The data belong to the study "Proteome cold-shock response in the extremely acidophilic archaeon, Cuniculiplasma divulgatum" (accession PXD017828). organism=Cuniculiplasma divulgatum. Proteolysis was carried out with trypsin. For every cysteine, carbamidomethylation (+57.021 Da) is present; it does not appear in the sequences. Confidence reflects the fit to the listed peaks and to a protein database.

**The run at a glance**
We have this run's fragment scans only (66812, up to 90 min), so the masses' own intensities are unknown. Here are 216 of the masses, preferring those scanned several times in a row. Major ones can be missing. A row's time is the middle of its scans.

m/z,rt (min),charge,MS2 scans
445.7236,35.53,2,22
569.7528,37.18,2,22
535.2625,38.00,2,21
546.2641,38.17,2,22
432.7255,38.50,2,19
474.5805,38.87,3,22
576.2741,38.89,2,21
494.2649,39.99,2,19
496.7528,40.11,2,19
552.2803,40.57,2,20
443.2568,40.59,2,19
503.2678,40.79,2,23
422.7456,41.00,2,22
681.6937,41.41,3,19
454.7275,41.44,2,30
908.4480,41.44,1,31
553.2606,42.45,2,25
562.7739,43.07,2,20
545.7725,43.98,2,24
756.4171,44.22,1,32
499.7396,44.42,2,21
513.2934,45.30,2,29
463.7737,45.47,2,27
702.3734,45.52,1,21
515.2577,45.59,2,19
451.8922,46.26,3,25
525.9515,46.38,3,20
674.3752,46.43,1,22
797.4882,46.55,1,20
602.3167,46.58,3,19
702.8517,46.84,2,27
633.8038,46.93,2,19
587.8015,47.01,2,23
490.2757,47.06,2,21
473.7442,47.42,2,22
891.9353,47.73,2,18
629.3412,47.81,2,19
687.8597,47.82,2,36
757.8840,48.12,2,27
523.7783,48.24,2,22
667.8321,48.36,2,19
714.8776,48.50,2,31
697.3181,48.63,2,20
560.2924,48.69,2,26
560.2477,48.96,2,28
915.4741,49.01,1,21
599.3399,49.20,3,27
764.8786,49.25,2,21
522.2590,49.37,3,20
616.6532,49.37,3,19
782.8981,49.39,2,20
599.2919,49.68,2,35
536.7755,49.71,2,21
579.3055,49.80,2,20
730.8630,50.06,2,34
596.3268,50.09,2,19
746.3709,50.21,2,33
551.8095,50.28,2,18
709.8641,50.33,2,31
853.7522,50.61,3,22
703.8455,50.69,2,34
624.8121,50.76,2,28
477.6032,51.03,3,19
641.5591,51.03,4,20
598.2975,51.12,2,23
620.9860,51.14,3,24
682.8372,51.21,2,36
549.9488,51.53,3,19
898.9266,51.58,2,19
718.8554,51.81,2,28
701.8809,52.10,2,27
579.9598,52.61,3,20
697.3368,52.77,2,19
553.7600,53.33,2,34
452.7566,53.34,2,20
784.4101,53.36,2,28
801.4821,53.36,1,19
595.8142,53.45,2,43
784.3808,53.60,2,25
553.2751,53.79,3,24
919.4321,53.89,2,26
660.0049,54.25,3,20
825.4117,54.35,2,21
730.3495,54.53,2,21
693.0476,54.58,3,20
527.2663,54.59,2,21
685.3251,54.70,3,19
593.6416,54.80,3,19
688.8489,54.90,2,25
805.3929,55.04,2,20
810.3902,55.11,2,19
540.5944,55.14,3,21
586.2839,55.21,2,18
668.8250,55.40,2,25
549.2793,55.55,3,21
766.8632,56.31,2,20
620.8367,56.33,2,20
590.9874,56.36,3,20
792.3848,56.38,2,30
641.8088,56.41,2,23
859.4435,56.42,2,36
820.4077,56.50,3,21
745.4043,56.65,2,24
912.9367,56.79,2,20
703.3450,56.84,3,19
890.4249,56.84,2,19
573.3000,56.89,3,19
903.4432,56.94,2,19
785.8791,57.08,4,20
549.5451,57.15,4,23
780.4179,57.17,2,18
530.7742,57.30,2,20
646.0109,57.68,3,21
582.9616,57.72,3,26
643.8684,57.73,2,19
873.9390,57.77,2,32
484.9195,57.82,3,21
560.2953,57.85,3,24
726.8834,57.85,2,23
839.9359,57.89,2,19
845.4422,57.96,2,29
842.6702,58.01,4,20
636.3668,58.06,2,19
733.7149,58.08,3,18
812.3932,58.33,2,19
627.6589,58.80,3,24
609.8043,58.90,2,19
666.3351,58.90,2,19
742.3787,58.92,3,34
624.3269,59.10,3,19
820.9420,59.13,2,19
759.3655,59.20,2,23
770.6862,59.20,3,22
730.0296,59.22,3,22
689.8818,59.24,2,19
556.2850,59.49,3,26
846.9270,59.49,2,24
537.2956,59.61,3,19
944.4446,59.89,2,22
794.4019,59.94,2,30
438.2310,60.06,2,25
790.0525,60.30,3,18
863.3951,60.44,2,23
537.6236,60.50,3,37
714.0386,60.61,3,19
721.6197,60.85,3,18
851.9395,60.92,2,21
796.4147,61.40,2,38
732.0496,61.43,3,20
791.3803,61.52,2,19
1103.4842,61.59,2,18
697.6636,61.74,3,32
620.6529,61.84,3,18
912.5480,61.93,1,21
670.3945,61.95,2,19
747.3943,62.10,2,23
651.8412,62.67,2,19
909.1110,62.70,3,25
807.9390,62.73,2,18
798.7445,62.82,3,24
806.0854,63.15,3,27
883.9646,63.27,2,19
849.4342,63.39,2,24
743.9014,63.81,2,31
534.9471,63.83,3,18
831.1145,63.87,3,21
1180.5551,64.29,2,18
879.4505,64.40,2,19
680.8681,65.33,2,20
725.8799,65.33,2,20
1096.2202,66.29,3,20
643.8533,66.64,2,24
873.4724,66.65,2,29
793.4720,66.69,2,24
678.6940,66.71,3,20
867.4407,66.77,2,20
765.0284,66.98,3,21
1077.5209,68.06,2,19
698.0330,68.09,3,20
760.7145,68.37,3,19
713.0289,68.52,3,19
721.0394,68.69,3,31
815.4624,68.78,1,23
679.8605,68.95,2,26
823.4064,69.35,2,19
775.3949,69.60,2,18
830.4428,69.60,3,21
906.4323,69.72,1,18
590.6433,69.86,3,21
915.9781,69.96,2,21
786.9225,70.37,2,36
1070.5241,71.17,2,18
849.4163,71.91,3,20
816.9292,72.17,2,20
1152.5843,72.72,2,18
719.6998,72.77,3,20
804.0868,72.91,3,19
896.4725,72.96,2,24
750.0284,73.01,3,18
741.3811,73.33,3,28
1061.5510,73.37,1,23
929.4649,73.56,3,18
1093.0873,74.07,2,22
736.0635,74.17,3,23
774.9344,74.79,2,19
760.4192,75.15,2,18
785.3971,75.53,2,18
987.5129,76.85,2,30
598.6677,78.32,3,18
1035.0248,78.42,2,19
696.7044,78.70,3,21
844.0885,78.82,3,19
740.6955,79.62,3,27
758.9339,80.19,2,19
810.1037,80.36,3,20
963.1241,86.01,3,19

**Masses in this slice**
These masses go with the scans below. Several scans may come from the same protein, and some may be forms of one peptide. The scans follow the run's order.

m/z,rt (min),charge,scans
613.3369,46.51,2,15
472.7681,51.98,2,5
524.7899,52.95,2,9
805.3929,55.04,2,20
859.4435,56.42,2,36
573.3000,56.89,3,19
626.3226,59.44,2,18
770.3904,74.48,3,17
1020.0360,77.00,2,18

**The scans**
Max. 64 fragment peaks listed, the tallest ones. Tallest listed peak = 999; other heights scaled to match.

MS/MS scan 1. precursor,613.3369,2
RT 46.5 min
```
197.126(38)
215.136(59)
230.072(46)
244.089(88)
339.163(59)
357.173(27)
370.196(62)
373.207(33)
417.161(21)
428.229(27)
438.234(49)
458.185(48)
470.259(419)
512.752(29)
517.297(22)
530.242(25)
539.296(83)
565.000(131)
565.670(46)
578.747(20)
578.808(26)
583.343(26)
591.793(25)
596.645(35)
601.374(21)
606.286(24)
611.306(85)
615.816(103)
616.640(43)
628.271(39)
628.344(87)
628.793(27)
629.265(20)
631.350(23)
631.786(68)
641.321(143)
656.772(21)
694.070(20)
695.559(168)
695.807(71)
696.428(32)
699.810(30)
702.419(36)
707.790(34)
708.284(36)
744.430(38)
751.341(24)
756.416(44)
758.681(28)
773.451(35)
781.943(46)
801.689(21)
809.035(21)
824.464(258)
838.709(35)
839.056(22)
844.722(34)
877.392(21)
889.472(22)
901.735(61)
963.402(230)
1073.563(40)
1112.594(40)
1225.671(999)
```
Peptide matches:
- ITEGEIIPPEK	99%
Protein: DUF3501 family protein (CPM_0889, A0A1N5UC08)
Matched peaks:
- y4, 470.259
- b2, 215.136
- b7, 756.416
- y10, 1112.594
- b2-H2O, 197.126
- y3, 373.207
- y6, 696.428
- y5, 583.343
- b5, 530.242

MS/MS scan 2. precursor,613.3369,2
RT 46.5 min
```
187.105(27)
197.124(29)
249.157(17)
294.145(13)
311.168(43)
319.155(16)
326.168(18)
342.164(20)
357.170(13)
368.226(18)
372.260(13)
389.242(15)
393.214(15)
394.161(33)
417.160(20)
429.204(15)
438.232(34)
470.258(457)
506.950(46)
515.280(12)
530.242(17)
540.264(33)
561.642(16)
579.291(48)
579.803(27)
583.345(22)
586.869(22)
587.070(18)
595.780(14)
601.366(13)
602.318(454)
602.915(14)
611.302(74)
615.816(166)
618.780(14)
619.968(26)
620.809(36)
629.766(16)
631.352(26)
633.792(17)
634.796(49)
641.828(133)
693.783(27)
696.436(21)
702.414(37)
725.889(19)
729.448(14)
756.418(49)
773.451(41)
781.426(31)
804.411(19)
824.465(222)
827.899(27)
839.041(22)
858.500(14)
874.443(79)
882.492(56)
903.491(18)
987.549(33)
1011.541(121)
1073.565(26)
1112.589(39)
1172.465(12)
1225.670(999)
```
The same precursor as scan 1 and at about the same time. Shared peaks include that scan's b5, b7, y4, y5, y6 and y10.
Peptide matches:
- ITEGEIIPPEK	99%
Protein: DUF3501 family protein (CPM_0889, A0A1N5UC08)
Matched peaks:
- precursor, 1225.670
- y4, 470.258
- y9, 1011.541
- y8, 882.492
- b7, 756.418
- y10, 1112.589
- y5, 583.345
- y6, 696.436
- b3-H2O, 326.168
- b5, 530.242

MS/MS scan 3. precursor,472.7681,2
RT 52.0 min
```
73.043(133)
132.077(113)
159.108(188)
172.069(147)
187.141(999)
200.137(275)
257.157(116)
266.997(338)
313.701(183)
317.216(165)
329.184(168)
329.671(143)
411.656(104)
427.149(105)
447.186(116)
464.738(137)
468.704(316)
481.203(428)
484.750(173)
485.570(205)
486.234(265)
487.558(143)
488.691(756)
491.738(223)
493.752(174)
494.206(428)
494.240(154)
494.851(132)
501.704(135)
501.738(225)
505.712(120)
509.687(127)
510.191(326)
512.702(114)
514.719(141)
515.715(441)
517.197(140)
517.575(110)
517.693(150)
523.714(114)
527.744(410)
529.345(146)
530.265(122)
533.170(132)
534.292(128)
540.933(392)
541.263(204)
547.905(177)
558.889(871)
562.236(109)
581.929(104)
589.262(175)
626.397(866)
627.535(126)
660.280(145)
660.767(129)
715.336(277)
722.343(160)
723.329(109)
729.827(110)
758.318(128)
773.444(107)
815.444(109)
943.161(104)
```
Peptide matches:
- GNFPQIIR	90%
Protein: nicotinate phosphoribosyltransferase (CPM_1143, A0A1R4A7L6)
Matched peaks:
- y5, 626.397
- y5^2+, 313.701
- b2, 172.069
- y4, 529.345

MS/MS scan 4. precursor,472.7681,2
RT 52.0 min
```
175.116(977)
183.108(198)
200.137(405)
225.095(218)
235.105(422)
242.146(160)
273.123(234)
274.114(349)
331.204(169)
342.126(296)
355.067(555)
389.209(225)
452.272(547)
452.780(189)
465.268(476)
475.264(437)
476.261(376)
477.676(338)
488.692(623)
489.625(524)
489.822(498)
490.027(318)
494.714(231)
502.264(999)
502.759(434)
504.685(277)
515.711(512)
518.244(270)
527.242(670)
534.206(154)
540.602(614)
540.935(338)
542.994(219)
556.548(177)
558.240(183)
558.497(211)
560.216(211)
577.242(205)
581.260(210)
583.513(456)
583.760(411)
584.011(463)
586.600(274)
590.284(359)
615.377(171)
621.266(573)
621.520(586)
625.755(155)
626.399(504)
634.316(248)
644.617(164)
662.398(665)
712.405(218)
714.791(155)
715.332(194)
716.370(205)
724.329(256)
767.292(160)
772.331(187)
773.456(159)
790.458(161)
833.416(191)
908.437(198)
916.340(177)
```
Peptide matches:
- GNFPQIIR	90%
Protein: nicotinate phosphoribosyltransferase (CPM_1143, A0A1R4A7L6)
Matched peaks:
- y1, 175.116
- y5, 626.399
- y6, 773.456

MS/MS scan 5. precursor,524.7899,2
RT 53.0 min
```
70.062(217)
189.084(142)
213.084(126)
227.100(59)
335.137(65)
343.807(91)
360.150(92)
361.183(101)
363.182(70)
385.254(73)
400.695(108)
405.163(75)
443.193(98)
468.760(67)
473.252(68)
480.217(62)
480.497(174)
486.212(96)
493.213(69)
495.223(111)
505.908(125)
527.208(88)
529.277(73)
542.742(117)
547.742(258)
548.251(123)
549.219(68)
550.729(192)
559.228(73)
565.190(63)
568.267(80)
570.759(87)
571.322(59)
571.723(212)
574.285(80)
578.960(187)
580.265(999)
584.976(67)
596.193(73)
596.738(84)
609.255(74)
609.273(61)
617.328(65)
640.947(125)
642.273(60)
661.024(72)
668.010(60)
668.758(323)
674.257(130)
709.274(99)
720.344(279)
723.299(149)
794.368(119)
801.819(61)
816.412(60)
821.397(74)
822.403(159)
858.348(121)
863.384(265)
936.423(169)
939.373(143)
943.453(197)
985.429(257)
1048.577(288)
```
Peptide matches:
- LIQDFIGSR	90%
Protein: Agmatinase (CSP5_1445, A0A1N5VNH2)
Matched peaks:
- precursor, 1048.577
- y7, 822.403
- b5, 617.328

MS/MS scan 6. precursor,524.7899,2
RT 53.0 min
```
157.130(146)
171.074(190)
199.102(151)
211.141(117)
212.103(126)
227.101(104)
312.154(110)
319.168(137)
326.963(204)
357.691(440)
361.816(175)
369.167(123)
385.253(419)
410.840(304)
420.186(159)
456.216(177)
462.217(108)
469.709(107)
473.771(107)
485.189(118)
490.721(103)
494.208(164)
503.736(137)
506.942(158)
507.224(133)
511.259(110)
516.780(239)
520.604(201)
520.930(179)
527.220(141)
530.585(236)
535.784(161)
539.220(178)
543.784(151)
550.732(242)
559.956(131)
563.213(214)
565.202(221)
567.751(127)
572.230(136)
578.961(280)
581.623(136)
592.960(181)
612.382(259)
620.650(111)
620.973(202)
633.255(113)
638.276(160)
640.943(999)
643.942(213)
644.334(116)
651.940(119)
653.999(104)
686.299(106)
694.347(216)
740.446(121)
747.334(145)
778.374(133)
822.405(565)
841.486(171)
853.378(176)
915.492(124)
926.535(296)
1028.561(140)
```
Peptide matches:
- LIQDFIGSR	90%
Protein: Agmatinase (CSP5_1445, A0A1N5VNH2)
Matched peaks:
- y7, 822.405
- y6, 694.347
- y3, 319.168

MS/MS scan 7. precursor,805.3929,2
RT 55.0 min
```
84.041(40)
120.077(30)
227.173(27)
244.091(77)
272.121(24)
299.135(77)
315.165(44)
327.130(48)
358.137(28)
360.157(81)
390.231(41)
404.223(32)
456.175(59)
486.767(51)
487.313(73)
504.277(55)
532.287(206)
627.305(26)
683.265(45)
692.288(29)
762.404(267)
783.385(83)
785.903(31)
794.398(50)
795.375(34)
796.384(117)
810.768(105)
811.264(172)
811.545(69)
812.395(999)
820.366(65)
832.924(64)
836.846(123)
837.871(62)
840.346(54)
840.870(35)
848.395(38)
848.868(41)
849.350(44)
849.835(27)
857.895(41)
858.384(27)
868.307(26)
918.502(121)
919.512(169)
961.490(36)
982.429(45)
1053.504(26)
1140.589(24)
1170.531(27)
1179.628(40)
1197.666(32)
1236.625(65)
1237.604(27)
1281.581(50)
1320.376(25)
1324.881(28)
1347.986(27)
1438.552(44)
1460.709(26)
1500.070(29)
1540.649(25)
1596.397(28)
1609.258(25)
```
Peptide matches:
- DAGVDSFGVGTSIASAR	90%
Protein: nicotinate phosphoribosyltransferase (CPM_1143, A0A1R4A7L6)
Matched peaks:
- y8, 762.404
- y10, 918.502
- precursor-H2O^2+, 796.384
- b3, 244.091
- b9, 848.395
- y4, 404.223
- b7, 692.288

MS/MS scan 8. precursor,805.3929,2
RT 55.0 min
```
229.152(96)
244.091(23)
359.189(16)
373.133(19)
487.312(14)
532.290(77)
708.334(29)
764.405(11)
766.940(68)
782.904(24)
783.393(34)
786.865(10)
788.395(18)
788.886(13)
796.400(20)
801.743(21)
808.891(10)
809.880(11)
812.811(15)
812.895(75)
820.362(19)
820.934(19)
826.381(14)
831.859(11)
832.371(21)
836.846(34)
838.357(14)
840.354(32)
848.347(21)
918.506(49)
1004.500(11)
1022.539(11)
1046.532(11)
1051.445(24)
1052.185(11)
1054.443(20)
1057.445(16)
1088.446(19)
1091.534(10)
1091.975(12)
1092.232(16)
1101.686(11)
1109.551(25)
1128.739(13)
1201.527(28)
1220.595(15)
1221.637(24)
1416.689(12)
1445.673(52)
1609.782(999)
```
Peptide matches:
- DAGVDSFGVGTSIASAR	60%
Protein: nicotinate phosphoribosyltransferase (CPM_1143, A0A1R4A7L6), if the peptide is right
Matched peaks:
- precursor, 1609.782
- y10, 918.506
- b3, 244.091
- precursor-H2O^2+, 796.400

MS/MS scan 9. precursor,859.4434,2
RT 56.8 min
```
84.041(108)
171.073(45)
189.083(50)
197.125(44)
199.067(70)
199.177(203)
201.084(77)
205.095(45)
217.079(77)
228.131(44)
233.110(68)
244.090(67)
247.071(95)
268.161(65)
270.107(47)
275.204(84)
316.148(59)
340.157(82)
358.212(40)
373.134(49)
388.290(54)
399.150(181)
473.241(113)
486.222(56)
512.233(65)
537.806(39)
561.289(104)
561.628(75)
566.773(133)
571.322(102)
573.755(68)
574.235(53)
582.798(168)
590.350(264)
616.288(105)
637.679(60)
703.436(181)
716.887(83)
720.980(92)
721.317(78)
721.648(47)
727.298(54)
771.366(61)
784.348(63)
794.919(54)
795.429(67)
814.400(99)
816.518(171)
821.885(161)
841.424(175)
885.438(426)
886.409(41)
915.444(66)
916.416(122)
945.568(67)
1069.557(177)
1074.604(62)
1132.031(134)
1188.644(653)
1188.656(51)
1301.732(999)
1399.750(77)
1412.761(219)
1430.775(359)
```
Peptide matches:
- ESAEINEELLSDLKK	99%
Protein: DUF3501 family protein (CPM_0889, A0A1N5UC08)
Matched peaks:
- y11, 1301.732
- y10, 1188.644
- y12, 1430.775
- y5, 590.350
- y12-H2O, 1412.761
- y6, 703.436
- b4-H2O, 399.150
- y7, 816.518
- y2, 275.204
- b2, 217.079
- y8, 945.568
- b5-H2O, 512.233
- y9, 1074.604
- internal-LSD, 316.148
- internal-EINE, 486.222
- y14^2+, 794.919
- y3, 388.290
- internal-NEE, 373.134
- b3-H2O, 270.107
- y9^2+, 537.806

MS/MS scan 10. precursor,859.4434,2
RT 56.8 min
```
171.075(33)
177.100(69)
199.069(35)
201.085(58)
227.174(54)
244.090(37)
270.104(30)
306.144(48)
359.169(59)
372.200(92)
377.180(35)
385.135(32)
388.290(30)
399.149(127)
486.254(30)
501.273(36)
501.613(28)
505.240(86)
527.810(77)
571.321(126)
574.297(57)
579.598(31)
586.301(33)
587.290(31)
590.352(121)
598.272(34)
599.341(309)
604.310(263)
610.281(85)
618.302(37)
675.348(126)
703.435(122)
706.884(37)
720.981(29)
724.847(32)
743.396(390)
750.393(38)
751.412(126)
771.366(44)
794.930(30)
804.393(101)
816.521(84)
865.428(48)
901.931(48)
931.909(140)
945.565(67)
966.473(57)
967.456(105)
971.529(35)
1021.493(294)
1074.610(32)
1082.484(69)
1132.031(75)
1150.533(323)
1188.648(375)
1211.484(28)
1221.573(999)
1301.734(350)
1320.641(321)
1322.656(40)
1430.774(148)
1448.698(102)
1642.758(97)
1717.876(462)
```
Same precursor as scan 9 and at about the same time. Shared peaks include that scan's y6, y7, y8, y9, y10, y11, y12 and y14^2+.
Peptide matches:
- ESAEINEELLSDLKK	99%
Protein: DUF3501 family protein (CPM_0889, A0A1N5UC08)
Matched peaks:
- y10, 1188.648
- y11, 1301.734
- y12, 1430.774
- b4-H2O, 399.149
- y13^2+, 751.412
- y6, 703.435
- y5, 590.352
- y7, 816.521
- y8, 945.565
- y12-H2O^2+, 706.884
- b2-H2O, 199.069
- y9, 1074.610
- y3, 388.290
- y14^2+, 794.930

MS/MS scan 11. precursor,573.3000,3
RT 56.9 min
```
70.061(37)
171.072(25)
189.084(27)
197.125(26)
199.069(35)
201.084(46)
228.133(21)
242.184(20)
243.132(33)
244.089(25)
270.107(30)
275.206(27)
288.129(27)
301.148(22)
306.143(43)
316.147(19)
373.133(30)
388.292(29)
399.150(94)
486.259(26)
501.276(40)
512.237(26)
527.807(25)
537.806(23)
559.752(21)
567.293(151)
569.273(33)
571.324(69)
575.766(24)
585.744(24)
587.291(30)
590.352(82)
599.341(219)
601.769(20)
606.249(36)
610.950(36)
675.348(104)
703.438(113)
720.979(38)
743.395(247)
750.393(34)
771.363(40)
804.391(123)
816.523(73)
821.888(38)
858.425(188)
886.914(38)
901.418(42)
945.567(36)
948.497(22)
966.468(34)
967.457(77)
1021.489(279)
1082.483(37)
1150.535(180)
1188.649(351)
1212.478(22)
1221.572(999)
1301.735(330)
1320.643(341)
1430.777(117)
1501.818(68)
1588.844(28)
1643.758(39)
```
The same neutral mass as scan 9, at another charge and at about the same time. The peaks in common include scan 9's y5, y6, y7, y8, y9^2+, y10, y11 and y12.
Peptide matches:
- ESAEINEELLSDLKK	99%
Protein: DUF3501 family protein (CPM_0889, A0A1N5UC08)
Matched peaks:
- y10, 1188.649
- y11, 1301.735
- precursor-H2O^3+, 567.293
- y12, 1430.777
- y6, 703.438
- b4-H2O, 399.150
- y5, 590.352
- y7, 816.523
- y13, 1501.818
- y13^3+, 501.276
- y8, 945.567
- b2-H2O, 199.069
- b3-H2O, 270.107
- y3, 388.292
- y14, 1588.844
- y2, 275.206
- a2, 189.084
- b5-H2O, 512.237
- y9^2+, 537.806

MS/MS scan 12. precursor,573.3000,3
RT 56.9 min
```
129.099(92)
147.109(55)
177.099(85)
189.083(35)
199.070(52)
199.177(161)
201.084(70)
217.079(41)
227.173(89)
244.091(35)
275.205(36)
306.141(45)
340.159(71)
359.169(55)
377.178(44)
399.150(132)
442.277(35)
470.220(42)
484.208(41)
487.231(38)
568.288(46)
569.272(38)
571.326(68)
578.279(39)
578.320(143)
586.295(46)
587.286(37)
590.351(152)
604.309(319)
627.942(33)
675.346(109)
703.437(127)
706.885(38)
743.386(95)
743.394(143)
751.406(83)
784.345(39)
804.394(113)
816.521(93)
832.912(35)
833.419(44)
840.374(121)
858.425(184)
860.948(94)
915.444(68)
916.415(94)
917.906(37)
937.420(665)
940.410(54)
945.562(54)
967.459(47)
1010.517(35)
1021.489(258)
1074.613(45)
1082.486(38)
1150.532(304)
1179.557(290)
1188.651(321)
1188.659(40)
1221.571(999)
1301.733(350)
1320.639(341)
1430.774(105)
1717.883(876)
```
The same precursor as scan 11 and at about the same time. The peaks in common include that scan's y2, y5, y6, y7, y8, y10, y11 and y12.
Peptide matches:
- ESAEINEELLSDLKK	99%
Protein: DUF3501 family protein (CPM_0889, A0A1N5UC08)
Matched peaks:
- precursor, 1717.883
- y11, 1301.733
- y10, 1188.651
- y5, 590.351
- b4-H2O, 399.150
- y6, 703.437
- y12, 1430.774
- y7, 816.521
- y13^2+, 751.406
- y8, 945.562
- b2-H2O, 199.070
- y9, 1074.613
- b2, 217.079
- y12-H2O^2+, 706.885
- y2, 275.205

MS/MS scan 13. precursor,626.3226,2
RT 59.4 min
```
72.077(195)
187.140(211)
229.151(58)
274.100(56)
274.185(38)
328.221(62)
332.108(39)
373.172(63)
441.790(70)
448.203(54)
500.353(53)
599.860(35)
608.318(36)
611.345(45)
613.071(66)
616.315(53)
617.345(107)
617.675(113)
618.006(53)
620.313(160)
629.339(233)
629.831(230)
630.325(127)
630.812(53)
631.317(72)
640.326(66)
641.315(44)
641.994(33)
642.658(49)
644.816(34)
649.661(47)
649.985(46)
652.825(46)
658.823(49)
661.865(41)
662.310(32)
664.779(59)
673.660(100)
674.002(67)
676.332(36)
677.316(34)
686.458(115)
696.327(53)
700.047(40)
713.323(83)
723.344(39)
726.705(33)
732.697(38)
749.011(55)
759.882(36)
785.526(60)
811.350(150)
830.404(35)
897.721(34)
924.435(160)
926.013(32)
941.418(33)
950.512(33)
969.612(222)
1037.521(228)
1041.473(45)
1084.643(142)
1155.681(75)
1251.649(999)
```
Peptide matches:
- TLLIDTFGDEK	90%
Protein: nicotinate phosphoribosyltransferase (CPM_1143, A0A1R4A7L6)
Matched peaks:
- precursor, 1251.649
- y9, 1037.521
- y8, 924.435
- y7, 811.350
- y3-H2O, 373.172
- b3, 328.221
- y4, 448.203
- y6, 696.327

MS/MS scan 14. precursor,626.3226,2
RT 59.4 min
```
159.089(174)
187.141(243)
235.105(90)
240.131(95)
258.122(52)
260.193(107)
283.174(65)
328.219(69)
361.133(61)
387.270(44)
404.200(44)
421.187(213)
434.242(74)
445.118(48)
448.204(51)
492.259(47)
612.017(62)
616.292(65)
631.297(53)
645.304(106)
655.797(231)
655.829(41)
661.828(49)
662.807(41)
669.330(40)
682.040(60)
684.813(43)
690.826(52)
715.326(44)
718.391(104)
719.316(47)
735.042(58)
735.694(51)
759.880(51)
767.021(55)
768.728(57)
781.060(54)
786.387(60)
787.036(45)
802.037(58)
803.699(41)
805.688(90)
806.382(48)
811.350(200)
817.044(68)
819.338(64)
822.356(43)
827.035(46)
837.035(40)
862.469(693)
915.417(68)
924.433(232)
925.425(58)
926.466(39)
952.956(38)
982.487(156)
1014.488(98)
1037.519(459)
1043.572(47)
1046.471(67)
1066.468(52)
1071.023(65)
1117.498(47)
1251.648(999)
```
Same precursor as scan 13 and at about the same time. The peaks in common include scan 13's b3, y4, y7, y8 and y9.
Peptide matches:
- TLLIDTFGDEK	90%
Protein: nicotinate phosphoribosyltransferase (CPM_1143, A0A1R4A7L6)
Matched peaks:
- precursor, 1251.648
- y9, 1037.519
- y8, 924.433
- y7, 811.350
- b3, 328.219
- y4, 448.204

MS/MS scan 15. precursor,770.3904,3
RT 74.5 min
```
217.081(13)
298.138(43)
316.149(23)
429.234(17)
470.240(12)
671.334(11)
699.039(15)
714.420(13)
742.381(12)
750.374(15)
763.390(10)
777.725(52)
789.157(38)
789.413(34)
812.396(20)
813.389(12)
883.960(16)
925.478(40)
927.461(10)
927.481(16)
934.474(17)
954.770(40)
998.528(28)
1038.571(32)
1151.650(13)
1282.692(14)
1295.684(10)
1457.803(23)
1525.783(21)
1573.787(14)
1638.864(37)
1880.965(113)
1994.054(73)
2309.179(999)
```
Peptide matches:
- DTVLNQINEMILIENVHDAK	90%
Protein: DUF3501 family protein (CPM_0889, A0A1N5UC08)
Matched peaks:
- y16, 1880.965
- y17, 1994.054
- b3-H2O, 298.138
- y8, 925.478
- y14, 1638.864
- y9, 1038.571
- b3, 316.149
- y13, 1525.783
- y7, 812.396
- b4, 429.234
- y15^2+, 883.960
- y11, 1282.692
- y10, 1151.650
- b2, 217.081
- y4, 470.240
- b6, 671.334
- y13^2+, 763.390

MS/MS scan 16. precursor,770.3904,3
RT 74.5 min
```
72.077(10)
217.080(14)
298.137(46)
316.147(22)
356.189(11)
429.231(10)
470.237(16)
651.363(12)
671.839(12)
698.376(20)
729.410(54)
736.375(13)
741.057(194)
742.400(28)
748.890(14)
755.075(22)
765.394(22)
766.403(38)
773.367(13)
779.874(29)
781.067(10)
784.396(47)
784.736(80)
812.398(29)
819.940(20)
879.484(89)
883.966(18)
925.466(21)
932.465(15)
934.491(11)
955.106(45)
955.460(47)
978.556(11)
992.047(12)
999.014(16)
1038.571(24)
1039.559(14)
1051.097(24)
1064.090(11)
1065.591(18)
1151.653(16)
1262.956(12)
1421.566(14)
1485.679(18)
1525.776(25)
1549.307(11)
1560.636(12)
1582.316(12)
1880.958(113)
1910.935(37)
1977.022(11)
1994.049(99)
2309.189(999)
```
Same precursor as scan 15 and at about the same time. The peaks in common include that scan's y7, y8, y9, y10, y13, y15^2+, y16 and y17.
Peptide matches:
- DTVLNQINEMILIENVHDAK	90%
Protein: DUF3501 family protein (CPM_0889, A0A1N5UC08)
Matched peaks:
- precursor, 2309.189
- y16, 1880.958
- y17, 1994.049
- b3-H2O, 298.137
- b7-H2O, 766.403
- y7, 812.398
- y13, 1525.776
- y9, 1038.571
- b3, 316.147
- y8, 925.466
- y18^3+, 698.376
- y14^2+, 819.940
- y15^2+, 883.966
- y10, 1151.653
- y4, 470.237
- y16-NH3^2+, 932.465
- b2, 217.080
- b17, 1977.022
- b4, 429.231

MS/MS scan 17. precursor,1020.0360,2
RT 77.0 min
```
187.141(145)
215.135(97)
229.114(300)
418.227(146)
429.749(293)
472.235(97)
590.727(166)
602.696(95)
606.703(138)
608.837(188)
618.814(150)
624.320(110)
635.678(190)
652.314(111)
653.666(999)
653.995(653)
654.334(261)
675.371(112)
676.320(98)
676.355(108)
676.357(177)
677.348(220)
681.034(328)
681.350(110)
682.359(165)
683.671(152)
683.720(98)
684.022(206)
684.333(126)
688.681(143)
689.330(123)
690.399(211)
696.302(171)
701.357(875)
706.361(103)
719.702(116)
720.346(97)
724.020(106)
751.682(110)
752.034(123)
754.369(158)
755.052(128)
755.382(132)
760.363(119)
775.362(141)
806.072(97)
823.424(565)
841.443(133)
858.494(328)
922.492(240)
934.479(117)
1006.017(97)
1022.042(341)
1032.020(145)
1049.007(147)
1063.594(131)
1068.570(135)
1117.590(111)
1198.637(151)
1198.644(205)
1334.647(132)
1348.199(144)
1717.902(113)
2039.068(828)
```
Peptide matches:
- LTGIENNVYLVFADTELK	90%
Protein: DUF3501 family protein (CPM_0889, A0A1N5UC08)
Matched peaks:
- precursor, 2039.068
- y7, 823.424
- y8, 922.492
- b11-H2O, 1198.644
- y10, 1198.637
- a2, 187.141
- b8, 841.443
- b10, 1117.590
- y6, 676.355
- b2, 215.135

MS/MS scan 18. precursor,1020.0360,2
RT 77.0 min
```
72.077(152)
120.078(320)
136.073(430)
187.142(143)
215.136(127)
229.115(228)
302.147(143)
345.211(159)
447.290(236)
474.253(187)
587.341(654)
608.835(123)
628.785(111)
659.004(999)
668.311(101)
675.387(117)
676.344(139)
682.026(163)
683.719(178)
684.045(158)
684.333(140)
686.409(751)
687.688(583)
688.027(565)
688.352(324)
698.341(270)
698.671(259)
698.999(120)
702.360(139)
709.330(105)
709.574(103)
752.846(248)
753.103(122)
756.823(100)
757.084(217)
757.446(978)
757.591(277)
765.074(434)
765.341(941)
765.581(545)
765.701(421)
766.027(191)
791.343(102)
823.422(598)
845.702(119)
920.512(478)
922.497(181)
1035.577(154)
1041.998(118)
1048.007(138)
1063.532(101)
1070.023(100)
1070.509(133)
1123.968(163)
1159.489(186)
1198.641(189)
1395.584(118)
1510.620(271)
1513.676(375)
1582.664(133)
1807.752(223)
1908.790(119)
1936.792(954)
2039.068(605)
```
The same precursor as scan 17 and at about the same time. Recurring here: scan 17's b2, y6, y7, y8 and y10.
Peptide matches:
- LTGIENNVYLVFADTELK	90%
Protein: DUF3501 family protein (CPM_0889, A0A1N5UC08)
Matched peaks:
- precursor, 2039.068
- y7, 823.422
- Y immonium, 136.073
- y10, 1198.641
- y8, 922.497
- y9, 1035.577
- a2, 187.142
- y6, 676.344
- b2, 215.136

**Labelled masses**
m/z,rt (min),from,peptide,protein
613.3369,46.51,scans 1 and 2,ITEGEIIPPEK,DUF3501 family protein (A0A1N5UC08)
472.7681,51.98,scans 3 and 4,GNFPQIIR,nicotinate phosphoribosyltransferase (A0A1R4A7L6)
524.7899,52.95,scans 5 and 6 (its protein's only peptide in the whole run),LIQDFIGSR,Agmatinase (A0A1N5VNH2) (rests on one peptide)
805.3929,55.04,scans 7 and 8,DAGVDSFGVGTSIASAR,nicotinate phosphoribosyltransferase (A0A1R4A7L6)
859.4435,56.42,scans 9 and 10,ESAEINEELLSDLKK,DUF3501 family protein (A0A1N5UC08)
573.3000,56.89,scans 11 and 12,ESAEINEELLSDLKK,DUF3501 family protein (A0A1N5UC08)
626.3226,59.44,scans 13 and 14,TLLIDTFGDEK,nicotinate phosphoribosyltransferase (A0A1R4A7L6)
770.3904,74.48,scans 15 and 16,DTVLNQINEMILIENVHDAK,DUF3501 family protein (A0A1N5UC08)
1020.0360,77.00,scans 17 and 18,LTGIENNVYLVFADTELK,DUF3501 family protein (A0A1N5UC08)

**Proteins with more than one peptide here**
- Scans 1, 2, 9, 10, 11, 12, 15, 16, 17 and 18: 4 peptides of DUF3501 family protein (CPM_0889, A0A1N5UC08). These scans cover residues 4-14, 48-67, 107-124 and 172-186 of its 188 residues.
- Scans 3, 4, 7, 13 and 14: 3 peptides of nicotinate phosphoribosyltransferase (CPM_1143, A0A1R4A7L6). These scans cover residues 206-216, 242-249 and 281-297 of its 391 residues. Scan 8 may belong here too.